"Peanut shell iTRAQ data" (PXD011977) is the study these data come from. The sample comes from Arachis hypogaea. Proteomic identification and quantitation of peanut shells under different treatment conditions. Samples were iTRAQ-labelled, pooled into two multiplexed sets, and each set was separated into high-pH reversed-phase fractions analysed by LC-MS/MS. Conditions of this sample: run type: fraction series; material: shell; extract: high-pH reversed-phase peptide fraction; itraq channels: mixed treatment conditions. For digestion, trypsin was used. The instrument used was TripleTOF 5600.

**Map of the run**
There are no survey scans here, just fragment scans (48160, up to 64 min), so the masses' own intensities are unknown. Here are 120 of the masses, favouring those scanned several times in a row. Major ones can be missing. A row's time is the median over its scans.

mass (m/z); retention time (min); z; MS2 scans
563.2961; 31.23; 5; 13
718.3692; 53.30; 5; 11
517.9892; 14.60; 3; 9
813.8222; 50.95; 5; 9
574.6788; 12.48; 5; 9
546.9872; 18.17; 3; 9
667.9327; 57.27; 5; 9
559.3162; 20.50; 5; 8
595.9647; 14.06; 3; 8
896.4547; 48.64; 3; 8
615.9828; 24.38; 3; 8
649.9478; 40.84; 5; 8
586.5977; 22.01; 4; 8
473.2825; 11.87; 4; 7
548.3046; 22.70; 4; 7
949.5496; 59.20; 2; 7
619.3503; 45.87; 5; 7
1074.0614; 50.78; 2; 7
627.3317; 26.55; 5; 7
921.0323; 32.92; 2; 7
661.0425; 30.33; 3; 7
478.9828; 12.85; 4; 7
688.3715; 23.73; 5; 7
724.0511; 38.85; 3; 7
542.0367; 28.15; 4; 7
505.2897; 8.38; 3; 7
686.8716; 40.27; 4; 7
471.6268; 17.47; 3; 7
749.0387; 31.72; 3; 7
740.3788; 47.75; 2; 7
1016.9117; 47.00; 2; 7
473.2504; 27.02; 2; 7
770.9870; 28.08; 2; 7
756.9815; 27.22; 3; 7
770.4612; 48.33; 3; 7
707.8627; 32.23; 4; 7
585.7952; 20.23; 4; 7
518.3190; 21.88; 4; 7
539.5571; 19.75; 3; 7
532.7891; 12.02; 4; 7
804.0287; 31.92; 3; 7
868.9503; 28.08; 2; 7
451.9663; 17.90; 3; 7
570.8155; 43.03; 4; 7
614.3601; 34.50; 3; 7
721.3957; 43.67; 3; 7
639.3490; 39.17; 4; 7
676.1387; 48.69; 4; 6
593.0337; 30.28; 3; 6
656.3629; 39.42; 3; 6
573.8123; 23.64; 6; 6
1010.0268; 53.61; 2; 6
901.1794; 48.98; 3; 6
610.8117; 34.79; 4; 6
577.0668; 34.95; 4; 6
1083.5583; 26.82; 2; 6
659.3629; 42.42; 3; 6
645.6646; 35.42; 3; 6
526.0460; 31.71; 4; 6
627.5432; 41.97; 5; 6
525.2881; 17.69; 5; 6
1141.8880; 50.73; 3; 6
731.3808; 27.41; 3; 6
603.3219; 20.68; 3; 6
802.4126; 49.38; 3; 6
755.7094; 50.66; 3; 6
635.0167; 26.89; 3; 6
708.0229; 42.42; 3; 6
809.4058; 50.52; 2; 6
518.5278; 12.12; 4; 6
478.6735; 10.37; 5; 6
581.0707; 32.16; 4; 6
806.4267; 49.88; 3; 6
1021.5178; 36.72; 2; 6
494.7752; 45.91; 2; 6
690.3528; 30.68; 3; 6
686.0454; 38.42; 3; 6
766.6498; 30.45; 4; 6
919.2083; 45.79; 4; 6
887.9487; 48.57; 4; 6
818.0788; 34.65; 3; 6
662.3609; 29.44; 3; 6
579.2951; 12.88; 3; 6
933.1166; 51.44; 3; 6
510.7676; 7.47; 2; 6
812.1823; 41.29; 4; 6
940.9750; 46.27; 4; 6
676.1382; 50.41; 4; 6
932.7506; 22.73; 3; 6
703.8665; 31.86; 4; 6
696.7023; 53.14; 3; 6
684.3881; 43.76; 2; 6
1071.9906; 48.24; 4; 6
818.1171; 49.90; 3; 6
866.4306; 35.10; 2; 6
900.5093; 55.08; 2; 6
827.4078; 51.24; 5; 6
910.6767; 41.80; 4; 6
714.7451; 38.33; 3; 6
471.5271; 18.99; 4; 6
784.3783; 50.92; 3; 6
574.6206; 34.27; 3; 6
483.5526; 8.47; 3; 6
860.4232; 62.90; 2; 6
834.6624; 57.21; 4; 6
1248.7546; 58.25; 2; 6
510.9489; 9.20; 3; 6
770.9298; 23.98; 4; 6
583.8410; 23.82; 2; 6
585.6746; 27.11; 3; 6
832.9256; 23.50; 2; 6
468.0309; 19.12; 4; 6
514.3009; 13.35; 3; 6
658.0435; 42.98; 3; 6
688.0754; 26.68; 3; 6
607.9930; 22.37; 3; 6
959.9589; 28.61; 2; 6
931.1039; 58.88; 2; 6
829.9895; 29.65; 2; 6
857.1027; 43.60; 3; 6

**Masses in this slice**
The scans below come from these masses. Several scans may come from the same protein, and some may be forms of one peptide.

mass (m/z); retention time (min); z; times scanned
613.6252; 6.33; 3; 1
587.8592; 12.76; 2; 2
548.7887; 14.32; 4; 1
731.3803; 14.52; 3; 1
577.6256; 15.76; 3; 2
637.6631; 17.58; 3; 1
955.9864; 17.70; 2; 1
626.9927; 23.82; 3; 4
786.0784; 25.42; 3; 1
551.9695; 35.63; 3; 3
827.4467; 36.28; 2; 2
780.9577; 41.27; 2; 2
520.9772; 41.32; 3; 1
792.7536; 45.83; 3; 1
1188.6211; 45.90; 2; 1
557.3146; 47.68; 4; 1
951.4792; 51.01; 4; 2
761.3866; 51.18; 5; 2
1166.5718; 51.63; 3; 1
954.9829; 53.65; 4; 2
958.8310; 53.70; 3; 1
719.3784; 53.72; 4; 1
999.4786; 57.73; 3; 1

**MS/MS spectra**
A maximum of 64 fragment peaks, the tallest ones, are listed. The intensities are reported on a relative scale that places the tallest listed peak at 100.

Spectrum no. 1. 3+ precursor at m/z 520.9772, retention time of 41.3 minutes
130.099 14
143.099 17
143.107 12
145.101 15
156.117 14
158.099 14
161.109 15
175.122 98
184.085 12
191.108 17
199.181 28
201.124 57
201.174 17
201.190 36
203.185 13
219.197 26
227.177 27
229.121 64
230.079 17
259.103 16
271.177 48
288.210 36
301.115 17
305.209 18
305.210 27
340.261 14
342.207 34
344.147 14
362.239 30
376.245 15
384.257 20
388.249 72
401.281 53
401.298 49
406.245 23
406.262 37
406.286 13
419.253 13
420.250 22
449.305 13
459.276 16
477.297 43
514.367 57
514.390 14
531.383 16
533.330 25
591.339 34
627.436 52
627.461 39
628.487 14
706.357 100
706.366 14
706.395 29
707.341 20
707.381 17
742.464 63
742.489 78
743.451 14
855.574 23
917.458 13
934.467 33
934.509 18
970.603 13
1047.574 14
Putative peptide: [+304.2054]-TANDLN[+0.9840]LLILR
Match confidence: near certain
Source protein: Cupin type-1 domain-containing protein (Ahy_A06g027766, A0A445CPR7)
Matched peaks:
mz,ion
175.122,y1
271.177,y2-NH3
301.115,int. AND
340.261,int. LLI
344.147,int. DLN[+0.9840]
384.257,y3-NH3
401.281,y3
406.262,b1
449.305,a2
477.297,b2
514.367,y4
591.339,b3
627.461,y5
706.366,b4
742.489,y6
855.574,y7
917.458,b6-NH3
934.467,b6
970.603,y8
1047.574,b7

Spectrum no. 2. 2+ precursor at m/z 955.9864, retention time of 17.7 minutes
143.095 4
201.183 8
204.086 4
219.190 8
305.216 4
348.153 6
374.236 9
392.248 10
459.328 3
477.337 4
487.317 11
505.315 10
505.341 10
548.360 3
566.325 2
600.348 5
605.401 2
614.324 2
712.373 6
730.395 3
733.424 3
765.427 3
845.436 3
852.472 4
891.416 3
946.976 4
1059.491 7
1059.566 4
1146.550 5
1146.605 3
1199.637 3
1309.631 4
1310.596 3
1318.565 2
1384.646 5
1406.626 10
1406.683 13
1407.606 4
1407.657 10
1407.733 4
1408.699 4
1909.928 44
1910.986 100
Putative peptide: [+304.2054]-SLPYSPYSPQSQPR
Match confidence: very likely
Source protein: Cupin type-1 domain-containing protein (Ahy_A06g027766, A0A445CPR7)
Matched peaks:
mz,ion
305.216,cleaved tag
392.248,b1
477.337,a2
487.317,b2-H2O
712.373,y6
1199.637,b8
1309.631,y11
1406.683,y12
1407.733,b10-NH3

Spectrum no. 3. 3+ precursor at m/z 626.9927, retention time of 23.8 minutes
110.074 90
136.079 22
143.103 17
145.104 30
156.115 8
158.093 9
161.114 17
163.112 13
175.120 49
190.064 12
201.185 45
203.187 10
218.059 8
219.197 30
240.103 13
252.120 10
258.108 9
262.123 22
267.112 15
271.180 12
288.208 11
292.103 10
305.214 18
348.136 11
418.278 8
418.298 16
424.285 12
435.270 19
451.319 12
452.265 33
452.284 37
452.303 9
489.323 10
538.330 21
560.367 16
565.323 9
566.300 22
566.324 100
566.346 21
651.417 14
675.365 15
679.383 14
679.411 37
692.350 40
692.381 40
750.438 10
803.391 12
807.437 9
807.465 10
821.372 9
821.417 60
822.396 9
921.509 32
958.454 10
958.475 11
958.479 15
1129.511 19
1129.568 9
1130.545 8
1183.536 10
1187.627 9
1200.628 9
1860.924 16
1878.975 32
Putative peptide: [+304.2054]-FNLAGNHEQEFLR
Match confidence: near certain
Source protein: Cupin type-1 domain-containing protein (Ahy_A06g027766, A0A445CPR7)
Matched peaks:
mz,ion
110.074,imm H
158.093,y1-NH3
175.120,y1
258.108,int. EQ
271.180,y2-NH3
288.208,y2
305.214,cleaved tag
424.285,a1
435.270,y3
452.284,b1
538.330,a2
566.324,b2
651.417,a3
679.411,b3
692.381,y5
750.438,b4
803.391,y6-H2O
807.465,b5
821.417,y6
921.509,b6
958.475,y7
1183.536,y10-NH3
1187.627,b8
1878.975,precursor

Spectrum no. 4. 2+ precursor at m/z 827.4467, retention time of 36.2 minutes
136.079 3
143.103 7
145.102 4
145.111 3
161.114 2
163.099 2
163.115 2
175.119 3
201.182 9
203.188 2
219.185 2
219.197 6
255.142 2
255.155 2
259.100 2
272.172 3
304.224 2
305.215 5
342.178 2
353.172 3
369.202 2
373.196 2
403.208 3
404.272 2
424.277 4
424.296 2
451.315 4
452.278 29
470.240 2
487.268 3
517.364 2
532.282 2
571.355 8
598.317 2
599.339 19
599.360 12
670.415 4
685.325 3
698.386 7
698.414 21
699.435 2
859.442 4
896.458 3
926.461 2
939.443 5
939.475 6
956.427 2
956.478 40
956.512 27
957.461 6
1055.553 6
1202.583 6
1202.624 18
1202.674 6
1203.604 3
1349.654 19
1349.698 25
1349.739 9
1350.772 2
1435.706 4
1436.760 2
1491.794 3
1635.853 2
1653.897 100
Putative peptide: [+304.2054]-FFVPPFQQSPR
Match confidence: near certain
Source protein: a variant or close relative of Cupin type-1 domain-containing protein (Ahy_A06g027766, A0A445CPR7)
Matched peaks:
mz,ion
175.119,y1
255.142,y2-NH3
272.172,y2
342.178,y3-NH3
424.277,a1
452.278,b1
470.240,y4-NH3
487.268,y4
571.355,a2
599.339,b2
670.415,a3
685.325,int. PPFQQS
698.414,b3
859.442,y7
939.475,y8-NH3
956.478,y8
1055.553,y9
1202.624,y10
1653.897,precursor

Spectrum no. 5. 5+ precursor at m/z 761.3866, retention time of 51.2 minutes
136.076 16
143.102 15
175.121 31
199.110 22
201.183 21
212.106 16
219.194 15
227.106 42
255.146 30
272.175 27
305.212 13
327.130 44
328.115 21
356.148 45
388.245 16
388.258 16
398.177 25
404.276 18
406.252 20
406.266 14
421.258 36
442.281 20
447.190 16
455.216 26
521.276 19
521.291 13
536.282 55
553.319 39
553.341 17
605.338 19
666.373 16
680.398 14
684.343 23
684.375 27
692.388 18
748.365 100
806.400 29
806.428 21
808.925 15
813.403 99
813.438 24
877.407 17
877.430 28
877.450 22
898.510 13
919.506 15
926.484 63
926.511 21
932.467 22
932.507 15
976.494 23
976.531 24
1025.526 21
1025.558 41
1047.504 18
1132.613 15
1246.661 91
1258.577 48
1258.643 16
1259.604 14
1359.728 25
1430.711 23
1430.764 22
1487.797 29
Putative peptide: [+304.2054]-TDSRPSIANLAGENSVIDNLPEEVVANSYGLPR selected as M+1
Match confidence: toss-up
Other contenders: [+304.2054]-TDSRPSIANLAGEN[+0.9840]SVIDNLPEEVVANSYGLPR [long shot]; [+304.2054]-TDSRPSIANLAGENSVIDN[+0.9840]LPEEVVANSYGLPR [long shot]
Source protein: a variant or close relative of Cupin type-1 domain-containing protein (Ahy_A06g027766, A0A445CPR7)
Matched peaks for the first candidate:
mz,ion
136.076,imm Y
175.121,y1
255.146,y2-NH3
272.175,y2
305.212,cleaved tag
406.266,b1
442.281,y4
455.216,int. PEEV
521.291,b2
605.338,y5
806.428,y7
808.925,b13^2
877.450,y8
976.531,y9
1132.613,b8
1246.661,b9
1359.728,b10
1430.711,y13
1430.764,b11
1487.797,b12

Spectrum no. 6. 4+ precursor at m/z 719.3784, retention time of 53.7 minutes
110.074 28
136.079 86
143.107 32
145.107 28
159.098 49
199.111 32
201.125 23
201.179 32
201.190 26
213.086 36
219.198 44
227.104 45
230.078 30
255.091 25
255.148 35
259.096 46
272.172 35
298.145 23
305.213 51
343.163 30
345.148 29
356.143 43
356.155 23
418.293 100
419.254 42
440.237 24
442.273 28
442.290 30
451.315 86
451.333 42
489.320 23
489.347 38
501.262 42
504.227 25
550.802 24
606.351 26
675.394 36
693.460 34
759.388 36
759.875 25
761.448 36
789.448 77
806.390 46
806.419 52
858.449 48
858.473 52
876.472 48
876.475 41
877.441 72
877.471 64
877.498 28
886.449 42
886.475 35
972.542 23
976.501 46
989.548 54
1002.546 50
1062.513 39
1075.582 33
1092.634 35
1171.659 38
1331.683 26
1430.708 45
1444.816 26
Putative peptide: [+304.2054]-LAGENSIIDNLPEEVVANSYGLPR
Match confidence: very likely
Source protein: Cupin type-1 domain-containing protein (Ahy_A06g027766, A0A445CPR7)
Matched peaks:
mz,ion
136.079,imm Y
255.148,y2-NH3
272.172,y2
305.213,cleaved tag
356.143,int. PEE
418.293,b1
442.273,y4
675.394,b4
789.448,b5
806.419,y7
858.473,b6-H2O
876.472,b6
877.441,y8
972.542,b7-NH3
976.501,y9
989.548,b7
1075.582,y10
1331.683,b10
1430.708,y13
1444.816,b11

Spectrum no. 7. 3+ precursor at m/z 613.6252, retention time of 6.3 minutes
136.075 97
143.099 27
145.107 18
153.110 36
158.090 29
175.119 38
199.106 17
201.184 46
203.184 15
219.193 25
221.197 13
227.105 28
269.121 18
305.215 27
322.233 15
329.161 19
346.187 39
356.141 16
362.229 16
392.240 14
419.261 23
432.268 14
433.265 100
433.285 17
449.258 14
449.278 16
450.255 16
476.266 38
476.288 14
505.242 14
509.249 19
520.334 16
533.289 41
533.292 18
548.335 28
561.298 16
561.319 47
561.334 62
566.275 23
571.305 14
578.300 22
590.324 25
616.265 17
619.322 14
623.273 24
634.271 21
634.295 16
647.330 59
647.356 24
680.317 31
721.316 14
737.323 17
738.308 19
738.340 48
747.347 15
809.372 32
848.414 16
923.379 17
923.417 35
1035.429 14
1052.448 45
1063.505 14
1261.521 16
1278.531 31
Putative peptide: [+304.2054]-QQPEENAC[+57.0215]QFQR
Match confidence: near certain
Source protein: Cupin type-1 domain-containing protein (Ahy_A06g027766, A0A445CPR7)
Matched peaks:
mz,ion
158.090,y1-NH3
175.119,y1
305.215,cleaved tag
433.265,b1
561.334,b2
578.300,y4
721.316,y5-NH3
738.340,y5
809.372,y6
923.417,y7
1035.429,y8-NH3
1052.448,y8
1261.521,y10-NH3
1278.531,y10

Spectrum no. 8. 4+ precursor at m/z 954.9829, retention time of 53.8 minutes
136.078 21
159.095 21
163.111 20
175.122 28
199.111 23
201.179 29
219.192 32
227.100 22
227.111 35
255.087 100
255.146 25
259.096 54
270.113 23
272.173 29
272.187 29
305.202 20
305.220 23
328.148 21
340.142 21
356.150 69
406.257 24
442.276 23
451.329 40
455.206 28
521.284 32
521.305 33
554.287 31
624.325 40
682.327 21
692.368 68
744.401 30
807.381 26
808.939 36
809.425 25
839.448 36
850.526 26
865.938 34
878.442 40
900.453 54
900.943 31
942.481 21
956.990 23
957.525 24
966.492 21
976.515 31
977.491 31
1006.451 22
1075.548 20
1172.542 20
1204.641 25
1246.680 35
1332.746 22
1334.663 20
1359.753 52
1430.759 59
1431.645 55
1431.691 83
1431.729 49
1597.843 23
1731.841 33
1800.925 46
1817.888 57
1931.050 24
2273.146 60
Putative peptide: [+304.2054]-TDSRPSIANLAGENSIIDNLPEEVVAN[+0.9840]SYGLPR
Match confidence: very likely
Source protein: Cupin type-1 domain-containing protein (Ahy_A06g027766, A0A445CPR7)
Matched peaks:
mz,ion
136.078,imm Y
175.122,y1
255.146,y2-NH3
272.173,y2
406.257,b1
442.276,y4
521.284,b2
692.368,y6
744.401,b12^2
808.939,b13^2
865.938,b14^2
878.442,y8
900.453,b15-H2O^2
900.943,b15-NH3^2
956.990,b16-H2O^2
977.491,y9
1246.680,b9
1334.663,y12
1359.753,b10
1431.729,y13
1800.925,b15-NH3
1931.050,b16
2273.146,b19

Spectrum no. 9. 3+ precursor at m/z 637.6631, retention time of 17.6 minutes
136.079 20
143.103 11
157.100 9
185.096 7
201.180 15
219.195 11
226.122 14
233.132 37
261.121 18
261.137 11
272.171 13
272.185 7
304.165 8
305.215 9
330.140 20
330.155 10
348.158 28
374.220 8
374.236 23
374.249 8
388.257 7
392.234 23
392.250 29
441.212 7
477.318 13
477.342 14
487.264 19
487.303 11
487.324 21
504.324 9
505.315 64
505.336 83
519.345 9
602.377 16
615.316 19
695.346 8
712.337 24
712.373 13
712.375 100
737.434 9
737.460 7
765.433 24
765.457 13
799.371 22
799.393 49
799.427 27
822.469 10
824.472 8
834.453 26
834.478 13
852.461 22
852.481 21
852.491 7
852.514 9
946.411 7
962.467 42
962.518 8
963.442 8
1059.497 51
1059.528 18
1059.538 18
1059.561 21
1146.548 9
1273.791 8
Putative peptide: [+304.2054]-SLPYSPYSPQSQPR
Match confidence: near certain
Source protein: Cupin type-1 domain-containing protein (Ahy_A06g027766, A0A445CPR7)
Matched peaks:
mz,ion
136.079,imm Y
272.171,y2
392.250,b1
477.342,a2
487.264,y4
487.324,b2-H2O
505.336,b2
602.377,b3
615.316,y5
695.346,y6-NH3
712.373,y6
765.433,b4
799.393,y7
834.478,b5-H2O
852.481,b5
962.467,y8
1059.528,y9
1146.548,y10

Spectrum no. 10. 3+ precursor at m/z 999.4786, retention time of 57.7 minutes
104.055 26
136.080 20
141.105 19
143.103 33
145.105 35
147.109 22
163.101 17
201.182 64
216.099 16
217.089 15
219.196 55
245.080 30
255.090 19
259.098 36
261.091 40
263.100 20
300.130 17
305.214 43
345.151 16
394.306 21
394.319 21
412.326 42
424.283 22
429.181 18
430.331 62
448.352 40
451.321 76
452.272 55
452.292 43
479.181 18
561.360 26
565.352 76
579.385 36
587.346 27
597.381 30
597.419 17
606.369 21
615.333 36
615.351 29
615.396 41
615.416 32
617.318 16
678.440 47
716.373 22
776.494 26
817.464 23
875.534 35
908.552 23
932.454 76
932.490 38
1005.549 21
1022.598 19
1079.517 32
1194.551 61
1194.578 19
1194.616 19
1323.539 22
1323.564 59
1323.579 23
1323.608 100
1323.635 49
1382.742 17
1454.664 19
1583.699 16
Putative peptide: [+304.2054]-FYTTDFDEMEMLFNTEINK[+304.2054]
Match confidence: near certain
Source protein: magnesium-protoporphyrin IX monomethyl ester (oxidative) cyclase (Ahy_A06g028816, A0A445CRY0)
Matched peaks:
mz,ion
104.055,imm M
305.214,cleaved tag
424.283,a1
451.321,y1
479.181,int. TDFD
565.352,y2
587.346,a2
615.351,b2
678.440,y3
908.552,y5
932.454,b5
1005.549,y6-NH3
1022.598,y6
1079.517,b6
1194.551,b7
1323.608,b8
1454.664,b9
1583.699,b10

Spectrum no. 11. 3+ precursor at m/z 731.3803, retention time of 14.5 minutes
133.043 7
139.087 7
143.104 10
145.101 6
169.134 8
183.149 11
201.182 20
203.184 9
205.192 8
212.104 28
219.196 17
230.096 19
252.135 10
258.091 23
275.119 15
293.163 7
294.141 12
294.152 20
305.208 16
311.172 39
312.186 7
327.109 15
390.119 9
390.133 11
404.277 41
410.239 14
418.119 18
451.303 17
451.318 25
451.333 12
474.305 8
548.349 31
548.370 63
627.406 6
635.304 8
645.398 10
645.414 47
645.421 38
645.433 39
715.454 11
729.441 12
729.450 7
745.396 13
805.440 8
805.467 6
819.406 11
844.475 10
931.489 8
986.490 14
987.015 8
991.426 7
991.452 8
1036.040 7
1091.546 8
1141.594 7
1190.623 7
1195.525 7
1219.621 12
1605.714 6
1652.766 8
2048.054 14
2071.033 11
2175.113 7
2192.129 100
Putative peptide: [+304.2054]-LRGENESEEEGAIVTVR
Match confidence: toss-up
Source protein: a variant or close relative of Cupin type-1 domain-containing protein (Ahy_A06g027766, A0A445CPR7), if the peptide is right
Matched peaks:
mz,ion
474.305,y4
715.454,y7
844.475,y8
1219.621,b8

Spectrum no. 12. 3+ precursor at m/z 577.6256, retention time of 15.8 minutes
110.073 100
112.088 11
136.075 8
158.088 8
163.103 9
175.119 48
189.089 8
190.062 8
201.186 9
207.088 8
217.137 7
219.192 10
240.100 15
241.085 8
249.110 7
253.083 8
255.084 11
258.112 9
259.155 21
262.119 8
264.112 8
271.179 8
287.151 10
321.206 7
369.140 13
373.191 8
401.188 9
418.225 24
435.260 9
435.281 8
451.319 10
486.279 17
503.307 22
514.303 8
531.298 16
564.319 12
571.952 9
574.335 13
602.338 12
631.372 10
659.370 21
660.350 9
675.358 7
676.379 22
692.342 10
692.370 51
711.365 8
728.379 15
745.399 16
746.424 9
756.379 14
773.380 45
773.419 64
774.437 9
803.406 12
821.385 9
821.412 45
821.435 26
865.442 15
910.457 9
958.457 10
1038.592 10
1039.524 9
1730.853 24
Compared with scan 3, this peptide measures about 148.10 Da lighter. The peaks in common include that scan's y1, y5, y6 and y7. Shifted by that mass: that scan's b2 to 418.225 (b3 here), b3 to 531.298 (b4 here), b4 to 602.338 (b5 here), b5 to 659.370 (b6 here), b6 to 773.419 (b7 here).
Putative peptide: RFNLAGNHEQEFLR
Match confidence: near certain
Source protein: Cupin type-1 domain-containing protein (Ahy_A06g027766, A0A445CPR7)
Matched peaks:
mz,ion
110.073,imm H
112.088,imm R-NH3
175.119,y1
262.119,int. FN
271.179,y2-NH3
287.151,b2-NH3
401.188,b3-NH3
418.225,b3
503.307,a4
531.298,b4
564.319,y4
571.952,precursor-NH3^3
602.338,b5
659.370,b6
675.358,y5-NH3
692.370,y5
756.379,b7-NH3
773.419,b7
803.406,y6-H2O
821.412,y6
910.457,b8
958.457,y7
1039.524,b9

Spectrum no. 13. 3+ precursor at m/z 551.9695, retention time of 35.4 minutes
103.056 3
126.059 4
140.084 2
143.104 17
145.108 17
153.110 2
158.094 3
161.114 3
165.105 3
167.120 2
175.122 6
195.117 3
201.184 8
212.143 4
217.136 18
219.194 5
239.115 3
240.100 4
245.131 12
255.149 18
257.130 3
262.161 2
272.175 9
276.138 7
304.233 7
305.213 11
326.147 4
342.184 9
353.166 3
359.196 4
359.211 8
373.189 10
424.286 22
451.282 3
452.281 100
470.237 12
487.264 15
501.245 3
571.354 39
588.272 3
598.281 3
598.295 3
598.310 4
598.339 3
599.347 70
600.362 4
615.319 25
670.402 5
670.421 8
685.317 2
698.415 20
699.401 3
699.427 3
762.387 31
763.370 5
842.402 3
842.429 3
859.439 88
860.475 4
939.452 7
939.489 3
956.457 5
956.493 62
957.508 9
Same neutral mass as scan 4, in a different charge state. The peaks in common include scan 4's b1, b2, b3, y1, y2, y4, y7 and y8.
Putative peptide: [+304.2054]-FFVPPFQQSPR
Match confidence: near certain
Source protein: a variant or close relative of Cupin type-1 domain-containing protein (Ahy_A06g027766, A0A445CPR7)
Matched peaks:
mz,ion
158.094,y1-NH3
175.122,y1
255.149,y2-NH3
272.175,y2
305.213,cleaved tag
373.189,y6-NH3^2
424.286,a1
452.281,b1
470.237,y4-NH3
487.264,y4
501.245,int. PFQQ
571.354,a2
598.295,y5-NH3
599.347,b2
615.319,y5
670.421,a3
698.415,b3
762.387,y6
859.439,y7
956.493,y8

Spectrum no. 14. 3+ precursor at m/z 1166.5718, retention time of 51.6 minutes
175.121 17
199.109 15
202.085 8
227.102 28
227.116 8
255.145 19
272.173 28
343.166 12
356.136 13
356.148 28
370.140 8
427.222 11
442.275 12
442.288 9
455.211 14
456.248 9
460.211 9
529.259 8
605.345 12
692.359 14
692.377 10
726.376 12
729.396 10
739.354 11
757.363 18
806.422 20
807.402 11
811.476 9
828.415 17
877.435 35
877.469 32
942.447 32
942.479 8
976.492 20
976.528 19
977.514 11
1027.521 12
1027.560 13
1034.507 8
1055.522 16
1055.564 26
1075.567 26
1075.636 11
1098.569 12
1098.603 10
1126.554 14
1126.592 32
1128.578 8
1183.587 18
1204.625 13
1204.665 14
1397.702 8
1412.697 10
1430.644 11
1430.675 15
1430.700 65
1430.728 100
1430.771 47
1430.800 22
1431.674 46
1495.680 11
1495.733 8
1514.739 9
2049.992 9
Putative peptide: TDSRPSIANLAGENSVIDNLPEEVVANSYGLPR
Match confidence: near certain
Source protein: a variant or close relative of Cupin type-1 domain-containing protein (Ahy_A06g027766, A0A445CPR7)
Matched peaks:
mz,ion
175.121,y1
255.145,y2-NH3
272.173,y2
356.148,int. PEE
442.275,y4
456.248,int. IDNL
460.211,b4
605.345,y5
692.377,y6
757.363,b15^2
806.422,y7
828.415,b8
877.469,y8
942.479,b9
976.528,y9
1027.521,y19-H2O^2
1027.560,a10
1034.507,b20^2
1055.564,b10
1098.603,a11
1126.592,b11
1183.587,b12
1204.625,y11
1412.697,y13-H2O
1430.728,y13
1495.733,b15-H2O
2049.992,b20-H2O

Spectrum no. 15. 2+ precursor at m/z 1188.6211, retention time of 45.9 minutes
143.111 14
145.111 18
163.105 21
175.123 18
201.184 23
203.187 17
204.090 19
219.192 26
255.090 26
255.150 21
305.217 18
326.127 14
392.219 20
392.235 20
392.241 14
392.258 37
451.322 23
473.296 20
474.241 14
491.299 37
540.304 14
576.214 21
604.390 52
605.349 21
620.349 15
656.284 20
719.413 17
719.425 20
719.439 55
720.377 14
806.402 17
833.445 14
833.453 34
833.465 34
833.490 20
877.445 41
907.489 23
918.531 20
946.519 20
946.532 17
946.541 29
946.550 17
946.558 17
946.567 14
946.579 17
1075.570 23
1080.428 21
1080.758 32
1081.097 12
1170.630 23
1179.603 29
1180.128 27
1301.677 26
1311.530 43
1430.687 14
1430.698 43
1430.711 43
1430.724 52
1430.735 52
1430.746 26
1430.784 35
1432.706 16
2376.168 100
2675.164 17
Putative peptide: [+304.2054]-SVIDNLPEEVVANSYGLPR
Match confidence: near certain
Source protein: a variant or close relative of Cupin type-1 domain-containing protein (Ahy_A06g027766, A0A445CPR7)
Matched peaks:
mz,ion
255.150,y2-NH3
392.241,b1
473.296,b2-H2O
491.299,b2
604.390,b3
605.349,y5
719.425,b4
806.402,y7
833.465,b5
877.445,y8
946.550,b6
1075.570,y10
1179.603,precursor-H2O^2
1180.128,precursor-NH3^2
1301.677,b9
1430.724,y13

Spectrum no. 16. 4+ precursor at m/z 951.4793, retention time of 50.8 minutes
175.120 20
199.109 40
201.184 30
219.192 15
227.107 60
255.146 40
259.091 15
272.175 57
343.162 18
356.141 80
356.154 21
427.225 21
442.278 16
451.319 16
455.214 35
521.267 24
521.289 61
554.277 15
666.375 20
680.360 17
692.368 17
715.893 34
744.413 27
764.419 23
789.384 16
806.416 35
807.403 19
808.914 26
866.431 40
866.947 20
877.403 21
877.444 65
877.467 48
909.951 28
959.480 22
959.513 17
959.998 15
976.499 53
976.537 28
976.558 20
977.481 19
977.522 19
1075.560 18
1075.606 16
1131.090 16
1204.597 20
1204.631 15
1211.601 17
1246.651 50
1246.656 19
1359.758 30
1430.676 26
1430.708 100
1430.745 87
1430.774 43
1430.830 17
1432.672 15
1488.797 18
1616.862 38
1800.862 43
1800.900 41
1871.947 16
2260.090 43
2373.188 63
Compared with scan 14, the neutral mass is about 305.19 Da heavier. Shared peaks include that scan's y1, y2, y4, y6, y7, y9, y11 and y13. Shifted by that mass, divided by the ion's charge: that scan's b15^2 to 909.951.
Putative peptide: [+304.2054]-TDSRPSIANLAGEN[+0.9840]SVIDNLPEEVVANSYGLPR
Match confidence: very likely
Source protein: a variant or close relative of Cupin type-1 domain-containing protein (Ahy_A06g027766, A0A445CPR7)
Matched peaks:
mz,ion
175.120,y1
255.146,y2-NH3
259.091,int. EE
272.175,y2
343.162,int. IDN
442.278,y4
455.214,int. PEEV
521.289,b2
692.368,y6
715.893,b11^2
744.413,b12^2
764.419,b4
789.384,y7-NH3
806.416,y7
866.431,b14^2
877.444,y8
909.951,b15^2
959.480,b16^2
976.537,y9
1075.606,y10
1204.631,y11
1246.656,b9
1359.758,b10
1430.745,y13
1430.774,b11
1616.862,b13
1800.900,b15-H2O
2373.188,b20

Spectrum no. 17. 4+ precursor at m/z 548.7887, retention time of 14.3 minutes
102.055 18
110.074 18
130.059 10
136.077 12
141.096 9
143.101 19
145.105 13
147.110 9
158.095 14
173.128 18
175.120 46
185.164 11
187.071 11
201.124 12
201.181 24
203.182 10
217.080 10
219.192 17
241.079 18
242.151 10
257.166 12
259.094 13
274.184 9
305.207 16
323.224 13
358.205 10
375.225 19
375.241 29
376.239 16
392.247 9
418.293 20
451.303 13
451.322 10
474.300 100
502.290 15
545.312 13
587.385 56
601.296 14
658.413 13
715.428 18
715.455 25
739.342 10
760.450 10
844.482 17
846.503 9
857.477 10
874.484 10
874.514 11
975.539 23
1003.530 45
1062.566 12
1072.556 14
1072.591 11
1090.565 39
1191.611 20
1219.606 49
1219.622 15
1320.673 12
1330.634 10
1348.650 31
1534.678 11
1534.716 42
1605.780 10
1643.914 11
Putative peptide: [+304.2054]-LRGENESEEEGAIVTVR
Match confidence: near certain
Source protein: a variant or close relative of Cupin type-1 domain-containing protein (Ahy_A06g027766, A0A445CPR7)
Matched peaks:
mz,ion
102.055,imm E
158.095,y1-NH3
175.120,y1
187.071,int. GE
217.080,int. ES
257.166,y2-NH3
274.184,y2
358.205,y3-NH3
375.241,y3
418.293,b1
474.300,y4
587.385,y5
601.296,b8-H2O^2
658.413,y6
715.455,y7
739.342,b10^2
760.450,b4
844.482,y8
846.503,a5
857.477,b5-NH3
874.514,b5
975.539,a6
1003.530,b6
1072.556,b7-H2O
1090.565,b7
1191.611,a8
1219.622,b8
1330.634,b9-H2O
1348.650,b9
1534.716,b11
1605.780,b12

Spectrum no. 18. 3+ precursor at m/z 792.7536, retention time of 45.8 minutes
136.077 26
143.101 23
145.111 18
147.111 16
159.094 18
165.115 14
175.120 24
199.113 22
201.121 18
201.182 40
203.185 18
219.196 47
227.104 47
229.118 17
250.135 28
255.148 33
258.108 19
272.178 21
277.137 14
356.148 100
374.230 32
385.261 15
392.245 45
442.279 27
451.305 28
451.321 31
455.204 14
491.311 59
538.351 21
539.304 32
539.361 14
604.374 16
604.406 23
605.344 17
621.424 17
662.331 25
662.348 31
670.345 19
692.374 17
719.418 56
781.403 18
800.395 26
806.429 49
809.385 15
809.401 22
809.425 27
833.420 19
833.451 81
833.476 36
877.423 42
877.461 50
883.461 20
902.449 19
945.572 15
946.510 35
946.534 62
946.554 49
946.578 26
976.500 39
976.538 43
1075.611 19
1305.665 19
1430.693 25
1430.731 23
Same neutral mass as scan 15, at another charge and at about the same time. The peaks in common include that scan's b1, b2, b4, b5, b6, y5, y8 and y13.
Putative peptide: [+304.2054]-SVIDNLPEEVVANSYGLPR
Match confidence: near certain
Source protein: a variant or close relative of Cupin type-1 domain-containing protein (Ahy_A06g027766, A0A445CPR7)
Matched peaks:
mz,ion
136.077,imm Y
175.120,y1
255.148,y2-NH3
272.178,y2
356.148,int. PEE
385.261,y3
392.245,b1
442.279,y4
491.311,b2
604.406,b3
605.344,y5
692.374,y6
719.418,b4
806.429,y7
833.476,b5
877.461,y8
946.554,b6
976.538,y9
1075.611,y10
1430.731,y13

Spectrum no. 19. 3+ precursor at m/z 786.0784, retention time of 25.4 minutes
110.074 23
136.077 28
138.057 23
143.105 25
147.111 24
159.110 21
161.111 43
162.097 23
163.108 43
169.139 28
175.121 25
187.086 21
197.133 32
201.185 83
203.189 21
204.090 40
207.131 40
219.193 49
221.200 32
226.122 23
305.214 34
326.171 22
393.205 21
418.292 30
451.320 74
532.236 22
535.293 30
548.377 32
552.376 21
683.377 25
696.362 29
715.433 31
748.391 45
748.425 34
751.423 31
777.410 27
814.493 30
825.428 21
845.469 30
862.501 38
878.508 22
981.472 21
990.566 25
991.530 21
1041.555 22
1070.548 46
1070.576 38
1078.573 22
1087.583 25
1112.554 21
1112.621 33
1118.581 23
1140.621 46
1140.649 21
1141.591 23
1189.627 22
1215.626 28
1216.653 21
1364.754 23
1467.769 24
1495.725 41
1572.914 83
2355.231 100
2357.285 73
Putative peptide: no reliable match

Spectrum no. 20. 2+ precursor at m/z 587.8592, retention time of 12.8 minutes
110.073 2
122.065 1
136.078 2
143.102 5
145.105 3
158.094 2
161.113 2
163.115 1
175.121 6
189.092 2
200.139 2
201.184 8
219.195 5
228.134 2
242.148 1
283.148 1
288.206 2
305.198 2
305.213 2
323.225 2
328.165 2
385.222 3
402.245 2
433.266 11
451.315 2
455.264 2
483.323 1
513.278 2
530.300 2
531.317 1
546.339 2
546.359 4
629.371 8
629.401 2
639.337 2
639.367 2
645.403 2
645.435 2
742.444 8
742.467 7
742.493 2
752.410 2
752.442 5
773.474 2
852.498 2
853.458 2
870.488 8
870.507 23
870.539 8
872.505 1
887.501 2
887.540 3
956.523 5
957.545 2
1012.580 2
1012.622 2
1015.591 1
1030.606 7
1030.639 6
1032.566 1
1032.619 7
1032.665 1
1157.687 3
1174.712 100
Putative peptide: [+304.2054]-QIVQNLR
Match confidence: near certain
Source protein: Cupin type-1 domain-containing protein (Ahy_A06g027766, A0A445CPR7)
Matched peaks:
mz,ion
158.094,y1-NH3
175.121,y1
288.206,y2
305.213,cleaved tag
385.222,y3-NH3
402.245,y3
433.266,b1
455.264,int. IVQN
513.278,y4-NH3
530.300,y4
546.359,b2
629.371,y5
645.435,b3
742.467,y6
773.474,b4
870.507,b5-NH3
887.540,b5

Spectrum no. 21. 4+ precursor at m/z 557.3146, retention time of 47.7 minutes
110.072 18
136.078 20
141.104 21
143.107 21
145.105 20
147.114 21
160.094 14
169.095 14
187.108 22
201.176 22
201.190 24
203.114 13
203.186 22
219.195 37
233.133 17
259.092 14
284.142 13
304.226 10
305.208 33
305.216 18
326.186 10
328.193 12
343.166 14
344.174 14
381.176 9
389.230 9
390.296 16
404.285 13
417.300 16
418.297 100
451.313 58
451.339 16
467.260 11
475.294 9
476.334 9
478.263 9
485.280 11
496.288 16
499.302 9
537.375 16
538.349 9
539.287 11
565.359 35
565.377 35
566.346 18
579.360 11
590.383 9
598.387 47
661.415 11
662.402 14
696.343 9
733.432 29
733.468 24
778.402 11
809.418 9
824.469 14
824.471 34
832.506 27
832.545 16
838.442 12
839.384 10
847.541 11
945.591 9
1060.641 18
Putative peptide: [+304.2054]-IFPAVLDVENPEFK[+304.2054]
Match confidence: near certain
Source protein: magnesium-protoporphyrin IX monomethyl ester (oxidative) cyclase (Ahy_A06g028816, A0A445CRY0)
Matched peaks:
mz,ion
305.208,cleaved tag
390.296,a1
418.297,b1
451.313,y1
537.375,a2
565.359,b2
598.387,y2
662.402,b3
733.468,b4
824.471,y4
832.506,b5
945.591,b6
1060.641,b7

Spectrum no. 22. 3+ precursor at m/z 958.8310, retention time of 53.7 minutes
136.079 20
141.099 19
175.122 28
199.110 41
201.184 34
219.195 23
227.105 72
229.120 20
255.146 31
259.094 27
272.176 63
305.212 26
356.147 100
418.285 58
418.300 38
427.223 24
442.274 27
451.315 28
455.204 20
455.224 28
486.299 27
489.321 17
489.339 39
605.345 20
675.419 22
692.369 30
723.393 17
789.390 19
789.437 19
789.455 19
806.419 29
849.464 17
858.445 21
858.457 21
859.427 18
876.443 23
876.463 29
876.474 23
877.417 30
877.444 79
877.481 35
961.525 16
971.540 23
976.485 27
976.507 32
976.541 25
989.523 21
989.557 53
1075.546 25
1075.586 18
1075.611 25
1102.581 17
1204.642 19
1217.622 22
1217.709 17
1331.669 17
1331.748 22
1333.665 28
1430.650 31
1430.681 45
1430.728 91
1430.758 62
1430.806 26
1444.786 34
The same neutral mass as scan 6, in a different charge state and at about the same time. Shared peaks include scan 6's b11, y2, y4, y7, y8, y9, y10 and y13.
Putative peptide: [+304.2054]-LAGENSIIDNLPEEVVANSYGLPR
Match confidence: near certain
Source protein: Cupin type-1 domain-containing protein (Ahy_A06g027766, A0A445CPR7)
Matched peaks:
mz,ion
175.122,y1
255.146,y2-NH3
272.176,y2
305.212,cleaved tag
356.147,int. PEE
418.300,b1
442.274,y4
489.339,b2
605.345,y5
692.369,y6
789.390,y7-NH3
789.437,b5
806.419,y7
858.457,b6-H2O
859.427,y8-H2O
876.474,b6
877.444,y8
971.540,b7-H2O
976.507,y9
989.557,b7
1075.586,y10
1204.642,y11
1333.665,y12
1430.728,y13
1444.786,b11

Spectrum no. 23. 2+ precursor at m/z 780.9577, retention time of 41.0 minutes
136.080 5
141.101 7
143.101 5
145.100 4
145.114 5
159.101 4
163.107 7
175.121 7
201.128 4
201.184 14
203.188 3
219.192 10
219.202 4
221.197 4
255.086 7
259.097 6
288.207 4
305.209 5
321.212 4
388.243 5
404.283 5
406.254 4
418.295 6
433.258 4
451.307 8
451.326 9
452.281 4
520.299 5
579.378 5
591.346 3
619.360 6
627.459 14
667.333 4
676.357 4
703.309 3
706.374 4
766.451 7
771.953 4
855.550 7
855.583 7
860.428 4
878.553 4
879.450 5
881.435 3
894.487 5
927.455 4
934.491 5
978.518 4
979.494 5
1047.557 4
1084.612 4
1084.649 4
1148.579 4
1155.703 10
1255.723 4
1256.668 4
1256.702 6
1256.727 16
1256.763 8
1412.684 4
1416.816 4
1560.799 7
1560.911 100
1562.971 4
The same neutral mass as scan 1, at another charge and at about the same time. The peaks in common include scan 1's b3, b4, b7, y1, y5 and y7.
Putative peptide: [+304.2054]-TANDLN[+0.9840]LLILR
Match confidence: near certain
Source protein: Cupin type-1 domain-containing protein (Ahy_A06g027766, A0A445CPR7)
Matched peaks:
mz,ion
175.121,y1
288.207,y2
591.346,b3
627.459,y5
706.374,b4
771.953,precursor-H2O^2
855.583,y7
934.491,b6
1047.557,b7
1084.649,y9
1155.703,y10
1255.723,b9-H2O
1256.702,b9-NH3

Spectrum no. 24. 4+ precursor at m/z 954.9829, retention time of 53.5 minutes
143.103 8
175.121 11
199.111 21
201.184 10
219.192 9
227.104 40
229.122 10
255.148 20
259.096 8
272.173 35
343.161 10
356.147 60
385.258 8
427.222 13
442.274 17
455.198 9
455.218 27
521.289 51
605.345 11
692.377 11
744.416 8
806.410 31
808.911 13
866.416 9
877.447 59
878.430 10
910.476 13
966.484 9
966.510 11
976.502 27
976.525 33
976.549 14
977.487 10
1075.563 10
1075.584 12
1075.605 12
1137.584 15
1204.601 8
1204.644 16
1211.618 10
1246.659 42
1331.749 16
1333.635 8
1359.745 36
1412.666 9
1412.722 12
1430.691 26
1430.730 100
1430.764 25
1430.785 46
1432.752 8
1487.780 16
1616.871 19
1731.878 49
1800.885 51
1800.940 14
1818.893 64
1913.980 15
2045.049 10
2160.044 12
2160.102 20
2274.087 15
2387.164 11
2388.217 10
The same precursor as scan 8 and at about the same time. A modification may sit on another residue here, which would move the fragments between the two sites. Shared peaks include that scan's b2, b9, b10, b12^2, y1, y2, y4 and y6.
Putative peptide: [+304.2054]-TDSRPSIANLAGEN[+0.9840]SIIDNLPEEVVANSYGLPR
Match confidence: very likely
Source protein: Cupin type-1 domain-containing protein (Ahy_A06g027766, A0A445CPR7)
Matched peaks:
mz,ion
175.121,y1
227.104,int. PE
255.148,y2-NH3
272.173,y2
343.161,int. IDN
356.147,int. PEE
385.258,y3
442.274,y4
521.289,b2
605.345,y5
692.377,y6
744.416,b12^2
806.410,y7
877.447,y8
878.430,y16-NH3^2
966.510,b16^2
976.525,y9
1075.584,y10
1137.584,b19^2
1204.644,y11
1246.659,b9
1359.745,b10
1412.722,y13-H2O
1430.730,y13
1430.785,b11
1616.871,b13
1731.878,b14
1800.885,b15-H2O
1818.893,b15
1913.980,b16-H2O
2045.049,b17
2160.102,b18
2387.164,y22

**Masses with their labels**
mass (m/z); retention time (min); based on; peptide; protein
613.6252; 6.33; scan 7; [+304.2054]-QQPEENAC[+57.0215]QFQR; Cupin type-1 domain-containing protein (A0A445CPR7)
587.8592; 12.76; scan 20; [+304.2054]-QIVQNLR; Cupin type-1 domain-containing protein (A0A445CPR7)
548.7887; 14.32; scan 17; [+304.2054]-LRGENESEEEGAIVTVR; a variant or close relative of Cupin type-1 domain-containing protein (A0A445CPR7)
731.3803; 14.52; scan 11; [+304.2054]-LRGENESEEEGAIVTVR (uncertain); a variant or close relative of Cupin type-1 domain-containing protein (A0A445CPR7), if the peptide is right
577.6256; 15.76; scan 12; RFNLAGNHEQEFLR; Cupin type-1 domain-containing protein (A0A445CPR7)
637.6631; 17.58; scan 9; [+304.2054]-SLPYSPYSPQSQPR; Cupin type-1 domain-containing protein (A0A445CPR7)
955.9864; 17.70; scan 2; [+304.2054]-SLPYSPYSPQSQPR; Cupin type-1 domain-containing protein (A0A445CPR7)
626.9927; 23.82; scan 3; [+304.2054]-FNLAGNHEQEFLR; Cupin type-1 domain-containing protein (A0A445CPR7)
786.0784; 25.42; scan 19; not assigned; -
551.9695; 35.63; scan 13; [+304.2054]-FFVPPFQQSPR; a variant or close relative of Cupin type-1 domain-containing protein (A0A445CPR7)
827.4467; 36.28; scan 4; [+304.2054]-FFVPPFQQSPR; a variant or close relative of Cupin type-1 domain-containing protein (A0A445CPR7)
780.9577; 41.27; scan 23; [+304.2054]-TANDLN[+0.9840]LLILR; Cupin type-1 domain-containing protein (A0A445CPR7)
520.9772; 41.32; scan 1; [+304.2054]-TANDLN[+0.9840]LLILR; Cupin type-1 domain-containing protein (A0A445CPR7)
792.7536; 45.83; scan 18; [+304.2054]-SVIDNLPEEVVANSYGLPR; a variant or close relative of Cupin type-1 domain-containing protein (A0A445CPR7)
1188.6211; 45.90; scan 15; [+304.2054]-SVIDNLPEEVVANSYGLPR; a variant or close relative of Cupin type-1 domain-containing protein (A0A445CPR7)
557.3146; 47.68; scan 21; [+304.2054]-IFPAVLDVENPEFK[+304.2054]; magnesium-protoporphyrin IX monomethyl ester (oxidative) cyclase (A0A445CRY0)
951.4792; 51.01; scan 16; [+304.2054]-TDSRPSIANLAGEN[+0.9840]SVIDNLPEEVVANSYGLPR; a variant or close relative of Cupin type-1 domain-containing protein (A0A445CPR7)
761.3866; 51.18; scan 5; [+304.2054]-TDSRPSIANLAGENSVIDNLPEEVVANSYGLPR selected as M+1 (modification uncertain); a variant or close relative of Cupin type-1 domain-containing protein (A0A445CPR7)
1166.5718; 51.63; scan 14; TDSRPSIANLAGENSVIDNLPEEVVANSYGLPR; a variant or close relative of Cupin type-1 domain-containing protein (A0A445CPR7)
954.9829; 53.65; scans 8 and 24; [+304.2054]-TDSRPSIANLAGENSIIDNLPEEVVAN[+0.9840]SYGLPR; Cupin type-1 domain-containing protein (A0A445CPR7)
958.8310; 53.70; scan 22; [+304.2054]-LAGENSIIDNLPEEVVANSYGLPR; Cupin type-1 domain-containing protein (A0A445CPR7)
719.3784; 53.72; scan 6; [+304.2054]-LAGENSIIDNLPEEVVANSYGLPR; Cupin type-1 domain-containing protein (A0A445CPR7)
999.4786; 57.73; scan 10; [+304.2054]-FYTTDFDEMEMLFNTEINK[+304.2054]; magnesium-protoporphyrin IX monomethyl ester (oxidative) cyclase (A0A445CRY0)

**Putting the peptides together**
- Scans 1, 2, 3, 4, 5, 6, 7, 8, 9, 12, 13, 14, 15, 16, 17, 18, 20, 22, 23 and 24: 12 peptides of Cupin type-1 domain-containing protein (Ahy_A06g027766, A0A445CPR7) or of its close relatives. Scan 11 may belong here too.
- Scans 10 and 21: 2 peptides of magnesium-protoporphyrin IX monomethyl ester (oxidative) cyclase (Ahy_A06g028816, A0A445CRY0). These scans cover residues 72-90 and 332-345 of its 411 residues.